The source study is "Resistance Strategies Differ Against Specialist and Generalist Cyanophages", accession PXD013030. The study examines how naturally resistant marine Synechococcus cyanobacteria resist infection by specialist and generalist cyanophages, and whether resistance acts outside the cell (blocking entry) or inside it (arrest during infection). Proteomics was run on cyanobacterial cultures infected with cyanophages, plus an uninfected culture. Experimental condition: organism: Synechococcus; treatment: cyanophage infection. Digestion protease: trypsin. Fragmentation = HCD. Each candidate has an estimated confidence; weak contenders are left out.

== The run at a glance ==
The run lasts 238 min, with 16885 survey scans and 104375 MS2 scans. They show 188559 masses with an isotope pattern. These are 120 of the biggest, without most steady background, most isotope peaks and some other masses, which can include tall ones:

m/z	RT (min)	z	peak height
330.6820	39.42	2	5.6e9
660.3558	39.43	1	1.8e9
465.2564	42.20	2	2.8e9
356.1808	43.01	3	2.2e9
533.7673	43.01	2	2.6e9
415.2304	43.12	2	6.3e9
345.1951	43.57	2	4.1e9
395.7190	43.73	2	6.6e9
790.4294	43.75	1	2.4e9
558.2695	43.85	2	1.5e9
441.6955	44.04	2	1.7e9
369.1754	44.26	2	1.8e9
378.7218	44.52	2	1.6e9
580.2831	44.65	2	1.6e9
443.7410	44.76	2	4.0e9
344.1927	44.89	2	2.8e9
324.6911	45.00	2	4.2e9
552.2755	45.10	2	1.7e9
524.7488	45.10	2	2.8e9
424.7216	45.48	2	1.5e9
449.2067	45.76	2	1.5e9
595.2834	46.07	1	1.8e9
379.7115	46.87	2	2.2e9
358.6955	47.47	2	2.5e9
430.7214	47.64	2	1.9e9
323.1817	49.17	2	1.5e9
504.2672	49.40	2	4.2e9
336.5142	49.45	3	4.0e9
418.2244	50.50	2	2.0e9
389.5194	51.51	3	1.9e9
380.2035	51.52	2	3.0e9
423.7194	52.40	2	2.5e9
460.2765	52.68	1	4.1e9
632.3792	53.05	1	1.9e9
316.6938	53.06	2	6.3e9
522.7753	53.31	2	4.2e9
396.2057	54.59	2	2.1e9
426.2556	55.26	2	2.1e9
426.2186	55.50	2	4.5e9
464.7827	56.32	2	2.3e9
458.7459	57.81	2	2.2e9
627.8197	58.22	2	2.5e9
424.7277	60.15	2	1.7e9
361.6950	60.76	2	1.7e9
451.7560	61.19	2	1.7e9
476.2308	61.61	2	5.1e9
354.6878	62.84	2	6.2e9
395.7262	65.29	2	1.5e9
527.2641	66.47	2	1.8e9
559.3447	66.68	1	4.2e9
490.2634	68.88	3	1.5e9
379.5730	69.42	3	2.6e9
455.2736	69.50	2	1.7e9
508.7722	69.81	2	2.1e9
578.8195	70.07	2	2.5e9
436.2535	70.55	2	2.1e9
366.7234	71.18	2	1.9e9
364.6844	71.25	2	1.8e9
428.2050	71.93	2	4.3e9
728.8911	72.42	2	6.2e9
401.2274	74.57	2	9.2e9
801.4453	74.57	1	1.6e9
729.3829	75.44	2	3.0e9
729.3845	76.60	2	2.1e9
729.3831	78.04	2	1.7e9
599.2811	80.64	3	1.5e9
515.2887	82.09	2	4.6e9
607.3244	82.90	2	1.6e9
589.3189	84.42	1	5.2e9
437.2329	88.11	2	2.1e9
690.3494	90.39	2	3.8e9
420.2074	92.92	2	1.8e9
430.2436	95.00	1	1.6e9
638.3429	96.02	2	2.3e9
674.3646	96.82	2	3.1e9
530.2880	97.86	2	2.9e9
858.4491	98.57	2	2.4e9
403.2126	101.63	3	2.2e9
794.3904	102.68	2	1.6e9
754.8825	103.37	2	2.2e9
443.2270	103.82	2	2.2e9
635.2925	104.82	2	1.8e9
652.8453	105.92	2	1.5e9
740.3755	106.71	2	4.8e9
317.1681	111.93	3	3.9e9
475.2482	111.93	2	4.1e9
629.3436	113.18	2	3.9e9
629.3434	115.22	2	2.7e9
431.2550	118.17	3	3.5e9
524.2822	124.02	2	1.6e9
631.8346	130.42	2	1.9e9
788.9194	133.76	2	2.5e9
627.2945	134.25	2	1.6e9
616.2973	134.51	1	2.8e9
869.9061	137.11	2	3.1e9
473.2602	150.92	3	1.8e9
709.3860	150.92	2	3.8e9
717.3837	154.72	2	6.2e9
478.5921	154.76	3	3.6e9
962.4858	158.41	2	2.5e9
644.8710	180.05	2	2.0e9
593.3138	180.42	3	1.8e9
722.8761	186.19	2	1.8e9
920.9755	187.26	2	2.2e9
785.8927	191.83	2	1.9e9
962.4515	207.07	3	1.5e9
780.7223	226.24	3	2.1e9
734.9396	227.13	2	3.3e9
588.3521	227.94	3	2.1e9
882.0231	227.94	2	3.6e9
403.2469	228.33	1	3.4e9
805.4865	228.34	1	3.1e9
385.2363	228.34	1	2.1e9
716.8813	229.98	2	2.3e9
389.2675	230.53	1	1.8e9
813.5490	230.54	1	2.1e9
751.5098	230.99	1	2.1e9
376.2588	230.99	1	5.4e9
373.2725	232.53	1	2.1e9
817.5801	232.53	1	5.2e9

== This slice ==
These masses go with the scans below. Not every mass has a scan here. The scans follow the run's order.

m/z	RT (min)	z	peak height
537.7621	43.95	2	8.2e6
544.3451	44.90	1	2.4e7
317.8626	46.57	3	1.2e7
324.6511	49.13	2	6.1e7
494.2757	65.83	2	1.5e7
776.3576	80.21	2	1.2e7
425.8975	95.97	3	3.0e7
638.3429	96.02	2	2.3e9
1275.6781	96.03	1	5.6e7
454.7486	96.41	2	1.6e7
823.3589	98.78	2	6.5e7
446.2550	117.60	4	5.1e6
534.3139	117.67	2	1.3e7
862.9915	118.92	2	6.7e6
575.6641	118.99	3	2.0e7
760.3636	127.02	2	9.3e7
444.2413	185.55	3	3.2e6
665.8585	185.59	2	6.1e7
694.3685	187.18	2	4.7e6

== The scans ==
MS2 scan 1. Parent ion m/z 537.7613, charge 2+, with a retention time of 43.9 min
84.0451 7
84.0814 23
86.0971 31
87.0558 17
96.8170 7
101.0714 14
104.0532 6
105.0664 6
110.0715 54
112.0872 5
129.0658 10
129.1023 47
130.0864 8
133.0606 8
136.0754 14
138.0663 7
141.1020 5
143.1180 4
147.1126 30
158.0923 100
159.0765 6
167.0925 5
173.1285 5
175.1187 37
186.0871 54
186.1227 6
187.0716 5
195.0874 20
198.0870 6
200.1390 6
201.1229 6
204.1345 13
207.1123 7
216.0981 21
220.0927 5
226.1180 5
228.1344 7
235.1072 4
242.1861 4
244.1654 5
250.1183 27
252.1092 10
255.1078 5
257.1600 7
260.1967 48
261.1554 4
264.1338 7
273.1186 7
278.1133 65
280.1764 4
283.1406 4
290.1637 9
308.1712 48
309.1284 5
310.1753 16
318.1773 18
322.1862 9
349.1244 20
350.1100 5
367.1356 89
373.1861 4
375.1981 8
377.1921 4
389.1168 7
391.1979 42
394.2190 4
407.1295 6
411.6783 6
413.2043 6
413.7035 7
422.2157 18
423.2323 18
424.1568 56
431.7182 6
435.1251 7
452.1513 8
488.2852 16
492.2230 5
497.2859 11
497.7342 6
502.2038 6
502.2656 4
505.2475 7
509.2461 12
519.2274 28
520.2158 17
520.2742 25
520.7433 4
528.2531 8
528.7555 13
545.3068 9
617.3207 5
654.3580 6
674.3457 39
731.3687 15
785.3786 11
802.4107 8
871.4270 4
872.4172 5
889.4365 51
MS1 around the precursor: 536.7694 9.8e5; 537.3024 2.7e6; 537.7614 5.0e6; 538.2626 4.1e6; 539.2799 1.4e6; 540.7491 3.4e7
Proposed sequence: not identified

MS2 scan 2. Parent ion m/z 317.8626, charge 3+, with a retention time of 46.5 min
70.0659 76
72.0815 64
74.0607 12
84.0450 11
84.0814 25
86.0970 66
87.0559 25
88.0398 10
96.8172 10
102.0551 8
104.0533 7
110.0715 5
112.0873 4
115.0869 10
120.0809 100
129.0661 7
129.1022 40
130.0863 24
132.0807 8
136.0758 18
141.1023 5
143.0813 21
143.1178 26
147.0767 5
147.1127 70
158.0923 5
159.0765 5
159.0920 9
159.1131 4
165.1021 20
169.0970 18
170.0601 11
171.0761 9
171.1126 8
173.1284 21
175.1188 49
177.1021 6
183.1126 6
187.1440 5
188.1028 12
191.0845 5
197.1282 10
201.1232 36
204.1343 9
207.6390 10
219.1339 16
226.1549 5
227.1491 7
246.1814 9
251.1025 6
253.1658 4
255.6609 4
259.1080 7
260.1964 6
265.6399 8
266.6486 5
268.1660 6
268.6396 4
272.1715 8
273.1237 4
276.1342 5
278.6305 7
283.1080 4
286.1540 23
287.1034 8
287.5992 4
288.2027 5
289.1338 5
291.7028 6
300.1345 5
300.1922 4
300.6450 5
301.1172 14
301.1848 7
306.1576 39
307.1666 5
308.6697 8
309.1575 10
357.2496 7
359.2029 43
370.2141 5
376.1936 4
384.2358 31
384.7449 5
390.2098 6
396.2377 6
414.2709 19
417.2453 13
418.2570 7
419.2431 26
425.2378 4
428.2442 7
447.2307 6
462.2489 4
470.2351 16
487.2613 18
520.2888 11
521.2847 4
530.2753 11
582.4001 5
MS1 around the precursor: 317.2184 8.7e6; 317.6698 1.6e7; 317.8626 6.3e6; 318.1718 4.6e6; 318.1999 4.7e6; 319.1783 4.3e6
Proposed sequence: LRNPGPAVK
Est. probability: 99%
Fragment assignments: 70.0659 imm. P | 147.1127 y1 | 86.0970 imm. L/I | 72.0815 imm. V | 129.1022 y1-H2O | 384.2358 b3 | 84.0814 imm. K-NH3 | 87.0559 imm. N | 130.0863 y1-NH3 | 414.2709 y4 | 74.0607 y1^2 | 207.6390 y4^2 | 246.1814 y2 | 268.1660 internal PAV | 112.0873 imm. R-NH3 | 253.1658 b2-NH3 | 521.2847 b5-NH3 | 159.1131 y3^2 | 300.1922 y3-NH3

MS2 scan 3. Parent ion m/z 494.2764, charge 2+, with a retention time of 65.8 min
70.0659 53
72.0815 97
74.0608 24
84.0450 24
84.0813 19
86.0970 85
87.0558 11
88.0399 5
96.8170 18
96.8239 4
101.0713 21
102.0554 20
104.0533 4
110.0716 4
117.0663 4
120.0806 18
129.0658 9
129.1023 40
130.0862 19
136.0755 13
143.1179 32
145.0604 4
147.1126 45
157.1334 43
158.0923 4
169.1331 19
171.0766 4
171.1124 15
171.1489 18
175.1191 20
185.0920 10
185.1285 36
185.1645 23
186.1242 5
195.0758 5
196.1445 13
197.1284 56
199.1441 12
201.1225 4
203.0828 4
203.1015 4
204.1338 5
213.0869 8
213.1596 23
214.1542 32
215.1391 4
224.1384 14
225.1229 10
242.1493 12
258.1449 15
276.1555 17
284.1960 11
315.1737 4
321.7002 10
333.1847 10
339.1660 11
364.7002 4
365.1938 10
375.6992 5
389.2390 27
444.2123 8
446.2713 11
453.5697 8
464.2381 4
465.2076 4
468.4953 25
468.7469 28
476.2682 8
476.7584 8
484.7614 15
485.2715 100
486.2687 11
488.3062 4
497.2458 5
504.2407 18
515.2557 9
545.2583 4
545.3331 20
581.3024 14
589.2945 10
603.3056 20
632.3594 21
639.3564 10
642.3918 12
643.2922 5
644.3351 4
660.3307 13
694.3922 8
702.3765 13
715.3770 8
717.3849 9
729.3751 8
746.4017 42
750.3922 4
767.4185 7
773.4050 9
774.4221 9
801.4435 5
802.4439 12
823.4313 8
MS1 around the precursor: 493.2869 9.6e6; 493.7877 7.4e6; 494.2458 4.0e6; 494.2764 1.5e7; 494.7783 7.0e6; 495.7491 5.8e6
Proposed sequence: QLNSGVLEK
Est. probability: 99%
Fragment assignments: 485.2715 parent-H2O^2 | 72.0815 imm. V | 86.0970 imm. L/I | 147.1126 y1 | 746.4017 y7 | 129.1023 y1-H2O | 214.1542 a2 | 389.2390 y3 | 84.0450 imm. E-H2O | 101.0713 a1 | 632.3594 y6 | 102.0554 imm. E | 545.3331 y5 | 130.0862 y1-NH3 | 84.0813 imm. K-NH3 | 276.1555 y2 | 258.1449 y2-H2O | 224.1384 b2-H2O | 581.3024 b6-H2O | 242.1493 b2 | 87.0558 imm. N | 339.1660 b3-NH3 | 225.1229 b2-NH3 | 365.1938 y7-NH3^2 | 729.3751 y7-NH3 | 823.4313 b8-H2O | 694.3922 b7-H2O | 364.7002 y7-H2O^2 | 488.3062 y4

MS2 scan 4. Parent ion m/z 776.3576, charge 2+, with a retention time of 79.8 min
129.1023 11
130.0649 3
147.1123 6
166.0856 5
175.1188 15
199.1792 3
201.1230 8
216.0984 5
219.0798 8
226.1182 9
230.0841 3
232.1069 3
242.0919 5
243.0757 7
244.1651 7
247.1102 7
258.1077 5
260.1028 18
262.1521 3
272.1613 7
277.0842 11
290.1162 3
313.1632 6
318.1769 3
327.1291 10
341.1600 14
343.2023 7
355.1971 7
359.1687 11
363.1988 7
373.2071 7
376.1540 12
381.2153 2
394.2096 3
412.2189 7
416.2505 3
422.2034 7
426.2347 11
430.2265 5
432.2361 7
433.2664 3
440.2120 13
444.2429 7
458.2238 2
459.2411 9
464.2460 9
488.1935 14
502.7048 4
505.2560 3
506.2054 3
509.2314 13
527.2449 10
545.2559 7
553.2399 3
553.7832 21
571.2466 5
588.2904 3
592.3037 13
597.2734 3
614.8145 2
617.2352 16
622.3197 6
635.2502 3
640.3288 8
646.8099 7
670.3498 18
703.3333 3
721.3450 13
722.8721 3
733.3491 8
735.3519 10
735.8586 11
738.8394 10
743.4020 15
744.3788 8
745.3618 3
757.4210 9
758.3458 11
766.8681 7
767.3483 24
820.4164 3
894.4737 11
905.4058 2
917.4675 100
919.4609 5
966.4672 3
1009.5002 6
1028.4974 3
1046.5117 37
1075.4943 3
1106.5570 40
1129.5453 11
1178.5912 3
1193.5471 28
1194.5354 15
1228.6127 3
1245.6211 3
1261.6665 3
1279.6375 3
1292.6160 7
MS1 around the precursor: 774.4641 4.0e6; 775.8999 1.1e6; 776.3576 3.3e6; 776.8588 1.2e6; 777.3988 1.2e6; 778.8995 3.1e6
Proposed sequence: GW[Oxidation]VM[Oxidation]EPVEQTTSR
Est. probability: 75%
Fragment assignments: 917.4675 y8 | 1046.5117 y9 | 1193.5471 y10 | 767.3483 parent-H2O^2 | 260.1028 b2 | 617.2352 b5-H2O | 175.1188 y1 | 488.1935 b4-H2O | 341.1600 b3-H2O | 592.3037 y5 | 721.3450 y6 | 376.1540 internal VM[Oxidation]E | 1129.5453 y10-CH4SO | 359.1687 b3 | 277.0842 internal M[Oxidation]E | 738.8394 y12-H2O^2 | 459.2411 y8^2 | 464.2460 y4 | 247.1102 internal VM[Oxidation] | 363.1988 y3 | 1292.6160 y11 | 646.8099 y11^2 | 242.0919 b2-H2O | 571.2466 b5-CH4SO | 258.1077 internal EQ | 262.1521 y2 | 506.2054 b4 | 820.4164 y7 | 597.2734 y10^2 | 635.2502 b5 | 703.3333 y6-H2O | 1028.4974 y9-H2O | 232.1069 a2 | 1228.6127 y11-CH4SO | 458.2238 internal VEQT | 614.8145 y11-CH4SO^2

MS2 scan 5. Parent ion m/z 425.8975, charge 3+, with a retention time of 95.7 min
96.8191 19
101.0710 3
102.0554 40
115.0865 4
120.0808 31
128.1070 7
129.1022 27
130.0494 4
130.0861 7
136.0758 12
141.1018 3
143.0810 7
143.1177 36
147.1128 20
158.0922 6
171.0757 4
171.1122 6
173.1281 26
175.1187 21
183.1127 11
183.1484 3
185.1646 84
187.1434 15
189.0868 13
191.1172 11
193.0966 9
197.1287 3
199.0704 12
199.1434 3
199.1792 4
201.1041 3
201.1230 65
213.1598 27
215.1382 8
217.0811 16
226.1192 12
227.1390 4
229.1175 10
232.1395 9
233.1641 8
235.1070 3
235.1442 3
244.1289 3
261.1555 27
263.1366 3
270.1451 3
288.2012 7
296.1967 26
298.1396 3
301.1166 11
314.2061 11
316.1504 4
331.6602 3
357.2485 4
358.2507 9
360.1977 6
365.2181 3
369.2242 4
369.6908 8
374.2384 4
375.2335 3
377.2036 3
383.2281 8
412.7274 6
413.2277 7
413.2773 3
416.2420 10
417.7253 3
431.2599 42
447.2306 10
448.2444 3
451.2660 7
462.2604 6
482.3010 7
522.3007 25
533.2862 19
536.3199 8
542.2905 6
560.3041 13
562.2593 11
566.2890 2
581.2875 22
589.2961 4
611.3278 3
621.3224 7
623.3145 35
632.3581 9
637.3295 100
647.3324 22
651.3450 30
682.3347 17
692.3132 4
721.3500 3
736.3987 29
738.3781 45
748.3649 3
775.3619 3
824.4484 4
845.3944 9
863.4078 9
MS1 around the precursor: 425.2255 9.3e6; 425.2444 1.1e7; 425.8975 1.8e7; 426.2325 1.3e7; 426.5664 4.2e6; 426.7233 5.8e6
Proposed sequence: VTLVSESEGLNK
Est. probability: 99%
Fragment assignments: 201.1230 b2 | 431.2599 y4 | 102.0554 imm. E | 129.1022 y1-H2O | 261.1555 y2 | 296.1967 b3-H2O | 173.1281 a2 | 647.3324 y6 | 147.1128 y1 | 560.3041 y5 | 314.2061 b3 | 183.1127 b2-H2O | 863.4078 y8 | 845.3944 y8-H2O | 130.0861 y1-NH3 | 482.3010 b5-H2O | 542.2905 y5-H2O | 374.2384 y3 | 316.1504 internal VSE | 244.1289 y2-NH3 | 413.2773 b4 | 298.1396 internal VSE-H2O

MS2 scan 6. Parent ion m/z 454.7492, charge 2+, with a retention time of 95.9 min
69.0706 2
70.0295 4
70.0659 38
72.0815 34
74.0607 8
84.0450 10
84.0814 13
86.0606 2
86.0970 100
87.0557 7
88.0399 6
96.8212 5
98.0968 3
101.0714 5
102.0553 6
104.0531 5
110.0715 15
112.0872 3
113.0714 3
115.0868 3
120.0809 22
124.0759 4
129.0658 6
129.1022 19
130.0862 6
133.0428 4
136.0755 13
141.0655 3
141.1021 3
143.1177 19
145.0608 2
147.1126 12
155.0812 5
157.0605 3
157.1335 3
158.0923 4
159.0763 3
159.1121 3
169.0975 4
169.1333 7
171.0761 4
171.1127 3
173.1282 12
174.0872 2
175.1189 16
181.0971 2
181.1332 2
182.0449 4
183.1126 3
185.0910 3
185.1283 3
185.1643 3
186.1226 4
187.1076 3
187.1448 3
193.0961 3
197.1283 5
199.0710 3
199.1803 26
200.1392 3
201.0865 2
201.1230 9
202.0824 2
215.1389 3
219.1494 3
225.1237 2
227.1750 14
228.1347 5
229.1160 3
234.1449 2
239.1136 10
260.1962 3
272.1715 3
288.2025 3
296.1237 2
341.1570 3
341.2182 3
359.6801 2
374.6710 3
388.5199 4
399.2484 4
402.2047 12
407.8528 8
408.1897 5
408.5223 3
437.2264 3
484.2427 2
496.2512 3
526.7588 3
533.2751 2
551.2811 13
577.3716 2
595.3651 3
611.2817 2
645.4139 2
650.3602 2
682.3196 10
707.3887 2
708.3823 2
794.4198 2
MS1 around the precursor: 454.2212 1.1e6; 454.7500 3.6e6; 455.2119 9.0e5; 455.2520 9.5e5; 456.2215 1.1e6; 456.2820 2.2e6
Proposed sequence: LIMPGYSK
Est. probability: 85%
Fragment assignments: 86.0970 imm. L/I | 70.0659 imm. P | 199.1803 a2 | 129.1022 y1-H2O | 227.1750 b2 | 551.2811 y5 | 84.0814 imm. K-NH3 | 136.0755 imm. Y | 147.1126 y1 | 682.3196 y6 | 130.0862 y1-NH3 | 104.0531 imm. M | 234.1449 y2 | 533.2751 y5-H2O

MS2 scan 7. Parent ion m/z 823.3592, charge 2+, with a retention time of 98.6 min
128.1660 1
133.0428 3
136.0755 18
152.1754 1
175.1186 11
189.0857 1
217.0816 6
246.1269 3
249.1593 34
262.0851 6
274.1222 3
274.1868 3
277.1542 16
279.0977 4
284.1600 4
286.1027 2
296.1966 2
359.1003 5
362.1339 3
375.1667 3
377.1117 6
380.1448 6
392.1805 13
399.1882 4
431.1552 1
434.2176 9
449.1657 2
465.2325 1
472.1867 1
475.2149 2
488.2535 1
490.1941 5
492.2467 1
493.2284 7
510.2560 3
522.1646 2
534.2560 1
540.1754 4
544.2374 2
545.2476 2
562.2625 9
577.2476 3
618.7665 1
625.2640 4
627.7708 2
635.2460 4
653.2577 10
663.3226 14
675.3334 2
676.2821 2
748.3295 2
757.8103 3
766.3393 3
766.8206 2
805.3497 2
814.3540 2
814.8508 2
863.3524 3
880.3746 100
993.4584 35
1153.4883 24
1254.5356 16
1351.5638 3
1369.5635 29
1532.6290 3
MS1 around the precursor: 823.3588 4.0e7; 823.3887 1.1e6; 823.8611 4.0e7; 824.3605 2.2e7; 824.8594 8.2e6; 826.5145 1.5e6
Proposed sequence: IYDTC[Carbamidomethyl]IGC[Carbamidomethyl]TQC[Carbamidomethyl]VR
Est. probability: 99%
Fragment assignments: 880.3746 y7 | 993.4584 y8 | 249.1593 a2 | 1369.5635 y11 | 1153.4883 y9 | 136.0755 imm. Y | 1254.5356 y10 | 277.1542 b2 | 663.3226 y5 | 392.1805 b3 | 175.1186 y1 | 653.2577 b5 | 434.2176 y3 | 493.2284 b4 | 262.0851 internal TC[Carbamidomethyl] | 377.1117 internal DTC[Carbamidomethyl] | 217.0816 internal DT | 380.1448 internal YDT | 490.1941 internal DTC[Carbamidomethyl]I | 359.1003 internal DTC[Carbamidomethyl]-H2O | 625.2640 a5 | 279.0977 internal YD | 540.1754 internal YDTC[Carbamidomethyl] | 635.2460 b5-H2O | 375.1667 internal TC[Carbamidomethyl]I | 133.0428 imm. C(cam) | 246.1269 internal C[Carbamidomethyl]I-CO | 577.2476 y9^2 | 274.1868 y2 | 766.3393 b6 | 1532.6290 y12 | 362.1339 internal YDT-H2O | 274.1222 internal C[Carbamidomethyl]I | 757.8103 y12-H2O^2 | 1351.5638 y11-H2O | 863.3524 y7-NH3 | 748.3295 b6-H2O | 475.2149 b4-H2O | 814.8508 parent-NH3^2 | 627.7708 y10^2 | 814.3540 parent-H2O^2 | 676.2821 y11-H2O^2 | 545.2476 y4-NH3 | 766.8206 y12^2 | 805.3497 b7-H2O | 618.7665 y10-H2O^2 | 465.2325 a4 | 189.0857 internal DT-CO

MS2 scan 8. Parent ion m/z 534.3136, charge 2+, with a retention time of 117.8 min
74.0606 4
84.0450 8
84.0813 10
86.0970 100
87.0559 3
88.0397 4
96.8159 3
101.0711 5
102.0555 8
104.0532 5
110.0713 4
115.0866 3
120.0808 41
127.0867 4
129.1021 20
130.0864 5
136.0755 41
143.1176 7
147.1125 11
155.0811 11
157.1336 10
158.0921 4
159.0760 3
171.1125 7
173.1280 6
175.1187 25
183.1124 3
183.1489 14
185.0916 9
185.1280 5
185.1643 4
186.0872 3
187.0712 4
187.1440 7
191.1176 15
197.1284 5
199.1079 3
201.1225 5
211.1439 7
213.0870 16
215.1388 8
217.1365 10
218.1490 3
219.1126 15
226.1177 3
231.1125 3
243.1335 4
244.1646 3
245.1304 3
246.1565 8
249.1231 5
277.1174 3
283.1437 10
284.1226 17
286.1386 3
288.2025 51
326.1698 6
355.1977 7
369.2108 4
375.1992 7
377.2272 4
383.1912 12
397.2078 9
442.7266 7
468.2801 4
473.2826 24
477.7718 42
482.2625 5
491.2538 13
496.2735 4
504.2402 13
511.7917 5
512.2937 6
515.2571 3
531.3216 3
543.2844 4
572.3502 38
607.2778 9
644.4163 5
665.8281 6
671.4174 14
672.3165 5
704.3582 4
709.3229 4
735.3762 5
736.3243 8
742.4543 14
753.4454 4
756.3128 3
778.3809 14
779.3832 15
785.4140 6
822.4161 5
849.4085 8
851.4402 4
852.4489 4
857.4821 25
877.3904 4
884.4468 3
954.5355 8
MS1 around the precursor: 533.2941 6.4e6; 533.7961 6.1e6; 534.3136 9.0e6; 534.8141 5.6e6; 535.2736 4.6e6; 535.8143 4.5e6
Proposed sequence: LPDAVVGQLR
Est. probability: 99%
Fragment assignments: 86.0970 imm. L/I | 288.2025 y2 | 477.7718 y9^2 | 572.3502 y5 | 857.4821 y8 | 175.1187 y1 | 473.2826 y4 | 284.1226 internal PDA | 671.4174 y6 | 742.4543 y7 | 183.1489 a2 | 383.1912 internal PDAV | 397.2078 b4 | 84.0450 imm. Q-NH3 | 954.5355 y9 | 211.1439 b2 | 326.1698 b3 | 101.0711 imm. Q | 482.2625 internal PDAVV | 468.2801 a5 | 88.0397 imm. D | 496.2735 b5 | 158.0921 y1-NH3 | 369.2108 a4 | 286.1386 internal DAV

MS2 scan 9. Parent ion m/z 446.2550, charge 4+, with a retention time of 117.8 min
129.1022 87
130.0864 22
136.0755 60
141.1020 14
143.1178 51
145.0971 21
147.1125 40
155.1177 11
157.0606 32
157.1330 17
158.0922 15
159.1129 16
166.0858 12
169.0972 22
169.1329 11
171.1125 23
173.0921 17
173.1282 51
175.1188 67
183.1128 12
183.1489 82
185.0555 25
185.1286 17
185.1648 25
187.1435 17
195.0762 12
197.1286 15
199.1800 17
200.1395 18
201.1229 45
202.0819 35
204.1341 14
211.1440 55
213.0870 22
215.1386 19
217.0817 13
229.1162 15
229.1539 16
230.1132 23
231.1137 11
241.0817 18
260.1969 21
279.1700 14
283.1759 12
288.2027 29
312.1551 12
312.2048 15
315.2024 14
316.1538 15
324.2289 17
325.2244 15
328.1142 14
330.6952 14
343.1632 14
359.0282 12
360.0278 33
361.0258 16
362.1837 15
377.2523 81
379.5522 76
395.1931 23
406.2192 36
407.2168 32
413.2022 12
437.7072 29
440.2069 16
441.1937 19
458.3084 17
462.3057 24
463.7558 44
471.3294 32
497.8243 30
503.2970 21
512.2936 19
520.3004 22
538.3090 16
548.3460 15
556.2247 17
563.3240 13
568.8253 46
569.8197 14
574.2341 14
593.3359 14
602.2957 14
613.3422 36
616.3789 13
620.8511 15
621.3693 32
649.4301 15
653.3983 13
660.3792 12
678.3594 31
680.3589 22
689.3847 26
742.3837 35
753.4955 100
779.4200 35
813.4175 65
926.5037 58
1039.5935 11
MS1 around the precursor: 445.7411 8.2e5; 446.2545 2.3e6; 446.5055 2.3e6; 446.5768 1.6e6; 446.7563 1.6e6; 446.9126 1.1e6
Proposed sequence: EESIDLTAGIPK[Carbamidomethyl]PVKK
Est. probability: 35%
Fragment assignments: 753.4955 y6 | 129.1022 y1-H2O | 377.2523 y6^2 | 147.1125 y1 | 471.3294 y4 | 497.8243 y9^2 | 462.3057 y8^2 | 130.0864 y1-NH3 | 441.1937 b4-H2O | 241.0817 b2-H2O | 556.2247 b5-H2O | 548.3460 y10^2 | 328.1142 b3-H2O | 574.2341 b5 | 653.3983 y12-H2O^2

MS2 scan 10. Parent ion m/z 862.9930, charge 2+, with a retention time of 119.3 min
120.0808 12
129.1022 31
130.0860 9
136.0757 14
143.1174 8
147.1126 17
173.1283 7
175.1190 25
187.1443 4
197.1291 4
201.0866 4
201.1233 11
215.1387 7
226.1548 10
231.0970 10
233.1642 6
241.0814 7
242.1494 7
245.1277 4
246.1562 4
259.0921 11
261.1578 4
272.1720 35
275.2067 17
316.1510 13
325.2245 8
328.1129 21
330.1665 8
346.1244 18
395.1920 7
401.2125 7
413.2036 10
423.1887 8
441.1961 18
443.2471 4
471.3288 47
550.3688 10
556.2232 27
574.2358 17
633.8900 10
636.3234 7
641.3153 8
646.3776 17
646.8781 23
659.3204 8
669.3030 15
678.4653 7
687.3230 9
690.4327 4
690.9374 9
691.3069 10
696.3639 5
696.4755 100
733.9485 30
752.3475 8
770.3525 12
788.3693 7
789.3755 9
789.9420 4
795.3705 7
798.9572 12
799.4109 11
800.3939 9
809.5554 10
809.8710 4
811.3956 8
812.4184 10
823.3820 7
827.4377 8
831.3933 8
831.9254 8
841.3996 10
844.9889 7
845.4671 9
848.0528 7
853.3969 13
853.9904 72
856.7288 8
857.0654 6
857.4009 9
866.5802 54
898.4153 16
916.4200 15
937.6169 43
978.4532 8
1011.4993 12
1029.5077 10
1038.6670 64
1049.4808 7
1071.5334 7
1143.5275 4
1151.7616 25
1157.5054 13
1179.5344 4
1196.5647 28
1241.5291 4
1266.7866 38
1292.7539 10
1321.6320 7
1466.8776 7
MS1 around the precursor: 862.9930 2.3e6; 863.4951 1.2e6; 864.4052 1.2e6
Proposed sequence: EESIDLTAGIPKPVKK
Est. probability: 99%
Fragment assignments: 696.4755 y6 | 853.9904 parent-H2O^2 | 1038.6670 y10 | 866.5802 y8 | 471.3288 y4 | 937.6169 y9 | 1266.7866 y12 | 129.1022 y1-H2O | 733.9485 y14^2 | 556.2232 b5-H2O | 1151.7616 y11 | 328.1129 b3-H2O | 441.1961 b4-H2O | 346.1244 b3 | 147.1126 y1 | 574.2358 b5 | 275.2067 y2 | 898.4153 b9-H2O | 669.3030 b6-H2O | 916.4200 b9 | 316.1510 internal SID | 770.3525 b7-H2O | 1011.4993 b10-H2O | 259.0921 b2 | 201.1233 internal SI | 841.3996 b8-H2O | 633.8900 y12^2 | 809.5554 y7 | 226.1548 internal PK | 231.0970 a2 | 550.3688 internal PKPVK | 1029.5077 b10 | 130.0860 y1-NH3 | 687.3230 b6 | 659.3204 a6 | 325.2245 internal KPV | 330.1665 internal ESI | 788.3693 b7 | 241.0814 b2-H2O | 1466.8776 y14 | 215.1387 internal LT | 173.1283 internal SI-CO | 242.1494 internal AGI | 197.1291 internal PV | 690.4327 y13^2 | 187.1443 internal LT-CO | 789.9420 b15^2 | 443.2471 internal IDLT

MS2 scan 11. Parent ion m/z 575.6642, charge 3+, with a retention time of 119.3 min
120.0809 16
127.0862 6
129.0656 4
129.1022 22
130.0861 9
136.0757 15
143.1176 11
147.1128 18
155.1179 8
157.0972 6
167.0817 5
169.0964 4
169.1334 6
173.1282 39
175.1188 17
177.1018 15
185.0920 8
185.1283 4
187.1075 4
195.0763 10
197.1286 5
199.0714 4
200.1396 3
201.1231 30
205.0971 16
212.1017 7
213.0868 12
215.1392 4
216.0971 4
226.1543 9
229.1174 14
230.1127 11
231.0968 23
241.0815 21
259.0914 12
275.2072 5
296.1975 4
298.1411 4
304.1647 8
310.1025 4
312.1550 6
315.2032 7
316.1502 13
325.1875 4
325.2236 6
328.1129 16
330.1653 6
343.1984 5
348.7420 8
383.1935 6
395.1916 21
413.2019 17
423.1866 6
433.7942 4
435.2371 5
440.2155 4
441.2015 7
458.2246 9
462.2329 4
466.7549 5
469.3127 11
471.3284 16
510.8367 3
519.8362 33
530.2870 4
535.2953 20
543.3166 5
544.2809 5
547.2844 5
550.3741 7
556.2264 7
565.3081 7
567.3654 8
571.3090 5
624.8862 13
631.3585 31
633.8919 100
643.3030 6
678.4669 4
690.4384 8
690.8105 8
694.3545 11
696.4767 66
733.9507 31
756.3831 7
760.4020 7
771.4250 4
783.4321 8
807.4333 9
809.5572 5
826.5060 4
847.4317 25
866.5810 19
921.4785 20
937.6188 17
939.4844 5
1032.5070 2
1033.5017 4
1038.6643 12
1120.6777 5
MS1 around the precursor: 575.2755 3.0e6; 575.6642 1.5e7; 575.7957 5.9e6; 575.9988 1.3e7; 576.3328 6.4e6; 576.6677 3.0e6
The same neutral mass as scan 10, in a different charge state and at about the same time. Shared peaks include scan 10's y6, y7, y8, y9, y10, y12^2, y13^2 and y14^2.
Proposed sequence: EESIDLTAGIPKPVKK
Est. probability: 99%
Fragment assignments: 633.8919 y12^2 | 696.4767 y6 | 173.1282 internal SI-CO | 519.8362 y10^2 | 733.9507 y14^2 | 201.1231 internal SI | 231.0968 a2 | 129.1022 y1-H2O | 241.0815 b2-H2O | 866.5810 y8 | 147.1128 y1 | 937.6188 y9 | 328.1129 b3-H2O | 471.3284 y4 | 229.1174 internal ID | 316.1502 internal SID | 624.8862 y12-H2O^2 | 259.0914 b2 | 1038.6643 y10 | 469.3127 y9^2 | 230.1127 internal TAG | 226.1543 internal PK | 130.0861 y1-NH3 | 348.7420 y6^2 | 690.4384 y13^2 | 550.3741 internal PKPVK | 556.2264 b5-H2O | 212.1017 internal TAG-H2O | 441.2015 b4-H2O | 330.1653 internal ESI | 169.1334 internal PV-CO | 325.2236 internal KPV | 312.1550 internal ESI-H2O | 275.2072 y2 | 343.1984 internal LTAG | 197.1286 internal PV | 809.5572 y7 | 129.0656 internal AG | 298.1411 internal SID-H2O | 215.1392 internal LT | 433.7942 y8^2 | 510.8367 y10-H2O^2

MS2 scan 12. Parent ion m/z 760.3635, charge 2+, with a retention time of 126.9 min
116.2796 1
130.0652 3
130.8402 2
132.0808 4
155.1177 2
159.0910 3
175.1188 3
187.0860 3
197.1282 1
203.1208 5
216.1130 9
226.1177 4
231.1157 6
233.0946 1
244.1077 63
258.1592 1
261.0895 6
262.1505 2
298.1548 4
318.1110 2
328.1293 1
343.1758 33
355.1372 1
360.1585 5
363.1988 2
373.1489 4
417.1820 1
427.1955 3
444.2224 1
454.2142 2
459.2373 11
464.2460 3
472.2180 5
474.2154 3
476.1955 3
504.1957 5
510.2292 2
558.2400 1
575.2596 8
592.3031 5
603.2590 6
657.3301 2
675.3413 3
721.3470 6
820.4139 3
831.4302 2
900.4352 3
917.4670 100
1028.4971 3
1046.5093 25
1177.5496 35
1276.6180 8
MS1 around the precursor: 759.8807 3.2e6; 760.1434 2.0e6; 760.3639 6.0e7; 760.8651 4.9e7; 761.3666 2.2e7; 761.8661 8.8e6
Proposed sequence: GWVMEPVEQTTSR
Est. probability: 99%
Fragment assignments: 917.4670 y8 | 244.1077 b2 | 1177.5496 y10 | 343.1758 b3 | 1046.5093 y9 | 459.2373 y8^2 | 216.1130 a2 | 1276.6180 y11 | 575.2596 a5 | 603.2590 b5 | 261.0895 internal ME | 231.1157 internal VM | 721.3470 y6 | 592.3031 y5 | 203.1208 internal VM-CO | 360.1585 internal VME | 474.2154 b4 | 159.0910 imm. W | 820.4139 y7 | 464.2460 y4 | 900.4352 y8-NH3 | 1028.4971 y9-H2O | 175.1188 y1 | 363.1988 y3 | 262.1505 y2 | 233.0946 internal ME-CO | 197.1282 internal PV

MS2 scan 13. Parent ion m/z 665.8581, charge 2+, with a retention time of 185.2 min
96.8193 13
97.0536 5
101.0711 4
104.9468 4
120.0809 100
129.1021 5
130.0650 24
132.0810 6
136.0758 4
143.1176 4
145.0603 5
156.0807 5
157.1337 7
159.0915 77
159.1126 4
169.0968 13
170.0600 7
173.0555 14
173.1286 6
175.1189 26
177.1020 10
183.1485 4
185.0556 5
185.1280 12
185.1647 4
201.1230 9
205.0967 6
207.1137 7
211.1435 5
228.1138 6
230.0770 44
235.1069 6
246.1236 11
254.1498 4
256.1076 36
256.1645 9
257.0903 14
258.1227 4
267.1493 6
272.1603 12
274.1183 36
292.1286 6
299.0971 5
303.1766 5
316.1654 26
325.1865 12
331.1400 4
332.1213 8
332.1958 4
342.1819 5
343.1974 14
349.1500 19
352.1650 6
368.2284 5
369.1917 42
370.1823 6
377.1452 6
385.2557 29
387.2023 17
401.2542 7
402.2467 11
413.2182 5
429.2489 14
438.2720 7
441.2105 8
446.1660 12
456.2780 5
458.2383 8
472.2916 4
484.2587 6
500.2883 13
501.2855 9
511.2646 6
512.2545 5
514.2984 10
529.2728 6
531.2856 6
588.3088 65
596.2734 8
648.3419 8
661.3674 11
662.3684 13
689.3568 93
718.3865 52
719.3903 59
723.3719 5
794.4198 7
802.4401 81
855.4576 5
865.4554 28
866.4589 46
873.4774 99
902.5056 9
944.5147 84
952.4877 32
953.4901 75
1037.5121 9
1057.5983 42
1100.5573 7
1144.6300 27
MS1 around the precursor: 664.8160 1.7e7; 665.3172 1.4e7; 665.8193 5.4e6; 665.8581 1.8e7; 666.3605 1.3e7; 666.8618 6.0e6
Proposed sequence: WSLAALTGEVQR
Est. probability: 99%
Fragment assignments: 873.4774 y8 | 689.3568 y6 | 944.5147 y9 | 802.4401 y7 | 159.0915 imm. W | 588.3088 y5 | 369.1917 b3-H2O | 1057.5983 y10 | 256.1076 b2-H2O | 274.1183 b2 | 1144.6300 y11 | 175.1189 y1 | 387.2023 b3 | 343.1974 internal SLAA | 185.1280 internal LA | 272.1603 internal SLA | 402.2467 y3 | 246.1236 a2 | 256.1645 internal LAA | 201.1230 internal SL | 458.2383 b4 | 157.1337 internal LA-CO | 173.1286 internal SL-CO | 511.2646 b5-H2O | 529.2728 b5 | 531.2856 y4 | 303.1766 y2 | 101.0711 imm. Q | 254.1498 internal SLA-H2O
Probably co-isolated: DGGFSFGFEPIR (2+, m/z 664.82): 173.0555 b2 | 230.0770 b3 | 377.1452 b4 | 385.2557 y3 | 514.2984 y4 | 661.3674 y5 | 718.3865 y6 | 865.4554 y7 | 952.4877 y8

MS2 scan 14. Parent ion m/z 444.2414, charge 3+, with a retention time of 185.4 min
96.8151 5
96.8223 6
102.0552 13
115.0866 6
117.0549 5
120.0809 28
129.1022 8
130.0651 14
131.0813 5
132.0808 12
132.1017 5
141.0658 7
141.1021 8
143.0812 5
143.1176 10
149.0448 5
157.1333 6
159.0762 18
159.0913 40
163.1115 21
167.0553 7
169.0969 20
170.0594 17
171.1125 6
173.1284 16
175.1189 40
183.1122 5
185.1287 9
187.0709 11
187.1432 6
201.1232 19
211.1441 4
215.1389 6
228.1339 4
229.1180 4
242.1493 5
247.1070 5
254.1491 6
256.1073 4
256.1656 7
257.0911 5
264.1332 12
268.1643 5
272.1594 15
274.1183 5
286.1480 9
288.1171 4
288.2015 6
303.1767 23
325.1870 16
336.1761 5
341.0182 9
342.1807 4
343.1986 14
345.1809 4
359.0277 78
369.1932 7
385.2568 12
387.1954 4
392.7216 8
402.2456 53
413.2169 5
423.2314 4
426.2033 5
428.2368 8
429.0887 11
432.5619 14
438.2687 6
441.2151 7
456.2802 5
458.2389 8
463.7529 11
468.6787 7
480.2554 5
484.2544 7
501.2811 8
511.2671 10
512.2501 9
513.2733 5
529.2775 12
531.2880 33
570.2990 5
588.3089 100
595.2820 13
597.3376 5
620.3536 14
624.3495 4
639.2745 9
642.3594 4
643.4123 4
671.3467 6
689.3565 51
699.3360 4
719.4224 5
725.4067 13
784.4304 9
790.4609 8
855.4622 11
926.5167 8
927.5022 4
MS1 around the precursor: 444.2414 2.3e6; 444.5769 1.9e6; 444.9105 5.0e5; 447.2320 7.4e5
Same neutral mass as scan 13, at another charge and at about the same time. The peaks in common include scan 13's b4, b5, y1, y2, y3, y4, y5 and y6.
Proposed sequence: WSLAALTGEVQR
Est. probability: 99%
Fragment assignments: 588.3089 y5 | 402.2456 y3 | 689.3565 y6 | 159.0913 imm. W | 175.1189 y1 | 531.2880 y4 | 303.1767 y2 | 201.1232 internal SL | 159.0762 internal TG | 173.1284 internal SL-CO | 272.1594 internal SLA | 343.1986 internal SLAA | 102.0552 imm. E | 529.2775 b5 | 187.0709 internal GE | 855.4622 y8-H2O | 463.7529 y9-H2O^2 | 511.2671 b5-H2O | 784.4304 y7-H2O | 286.1480 y2-NH3 | 185.1287 internal LA | 428.2368 y8-H2O^2 | 458.2389 b4 | 501.2811 a5 | 392.7216 y7-H2O^2 | 141.0658 internal TG-H2O | 369.1932 b3-H2O | 256.1656 internal LAA | 187.1432 internal LT-CO | 215.1389 internal LT | 254.1491 internal SLA-H2O | 671.3467 y6-H2O | 157.1333 internal LA-CO | 115.0866 internal AA-CO | 570.2990 y5-H2O | 143.0812 internal AA | 336.1761 y6-H2O^2 | 513.2733 y4-H2O | 183.1122 internal SL-H2O | 274.1183 b2 | 131.0813 internal TG-CO | 345.1809 y6^2 | 228.1339 internal VQ | 642.3594 b6 | 288.1171 internal TGE | 624.3495 b6-H2O | 256.1073 b2-H2O | 229.1180 internal EV

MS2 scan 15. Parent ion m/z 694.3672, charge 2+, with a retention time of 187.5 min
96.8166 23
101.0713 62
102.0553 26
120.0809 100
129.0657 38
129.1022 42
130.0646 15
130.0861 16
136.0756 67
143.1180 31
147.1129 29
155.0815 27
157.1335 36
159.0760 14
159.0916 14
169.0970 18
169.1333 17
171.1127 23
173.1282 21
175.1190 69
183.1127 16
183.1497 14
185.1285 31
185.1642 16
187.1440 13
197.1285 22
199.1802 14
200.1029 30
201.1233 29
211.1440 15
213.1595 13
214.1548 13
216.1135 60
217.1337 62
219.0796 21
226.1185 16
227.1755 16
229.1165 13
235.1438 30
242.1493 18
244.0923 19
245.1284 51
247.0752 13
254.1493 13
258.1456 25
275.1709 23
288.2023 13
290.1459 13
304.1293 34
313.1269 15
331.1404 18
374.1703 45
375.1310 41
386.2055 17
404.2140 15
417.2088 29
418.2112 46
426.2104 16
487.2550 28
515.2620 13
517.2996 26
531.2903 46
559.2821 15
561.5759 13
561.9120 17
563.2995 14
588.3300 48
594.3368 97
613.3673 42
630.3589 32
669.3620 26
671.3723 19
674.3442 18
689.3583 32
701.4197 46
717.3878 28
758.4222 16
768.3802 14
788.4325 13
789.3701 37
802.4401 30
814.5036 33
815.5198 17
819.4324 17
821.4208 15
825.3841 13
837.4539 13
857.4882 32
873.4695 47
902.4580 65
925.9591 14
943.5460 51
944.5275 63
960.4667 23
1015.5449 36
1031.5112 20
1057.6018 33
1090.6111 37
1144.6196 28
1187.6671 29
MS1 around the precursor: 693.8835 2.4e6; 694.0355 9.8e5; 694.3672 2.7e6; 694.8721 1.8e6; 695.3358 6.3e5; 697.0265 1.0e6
Against scan 14, this peptide measures about 57.02 Da heavier. Recurring here: that scan's y1, y4 and y6. Moved by the same mass: that scan's b2 to 331.1404, b4 to 515.2620.
Proposed sequence: [Carbamidomethyl]-WSLAALTGEVQR
Est. probability: 75%
Fragment assignments: 175.1190 y1 | 944.5275 y9 | 101.0713 imm. Q | 216.1135 a1 | 873.4695 y8 | 531.2903 y4 | 1057.6018 y10 | 689.3583 y6 | 802.4401 y7 | 102.0553 imm. E | 331.1404 b2 | 426.2104 b3-H2O | 313.1269 b2-H2O | 159.0916 imm. W | 515.2620 b4

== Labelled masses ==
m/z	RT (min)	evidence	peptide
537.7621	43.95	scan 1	unassigned
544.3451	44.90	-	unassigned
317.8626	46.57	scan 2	LRNPGPAVK
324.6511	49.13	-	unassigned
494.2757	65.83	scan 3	QLNSGVLEK
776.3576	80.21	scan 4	GW[Oxidation]VM[Oxidation]EPVEQTTSR (uncertain)
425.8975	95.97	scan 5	VTLVSESEGLNK
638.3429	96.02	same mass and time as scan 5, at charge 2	VTLVSESEGLNK
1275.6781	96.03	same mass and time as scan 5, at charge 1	VTLVSESEGLNK
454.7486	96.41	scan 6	LIMPGYSK
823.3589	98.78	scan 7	IYDTC[Carbamidomethyl]IGC[Carbamidomethyl]TQC[Carbamidomethyl]VR
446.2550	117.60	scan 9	EESIDLTAGIPK[Carbamidomethyl]PVKK (only a guess)
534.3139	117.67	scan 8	LPDAVVGQLR
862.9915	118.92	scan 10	EESIDLTAGIPKPVKK
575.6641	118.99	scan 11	EESIDLTAGIPKPVKK
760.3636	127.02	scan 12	GWVMEPVEQTTSR
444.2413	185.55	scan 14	WSLAALTGEVQR
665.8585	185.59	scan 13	WSLAALTGEVQR
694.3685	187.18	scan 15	[Carbamidomethyl]-WSLAALTGEVQR (uncertain)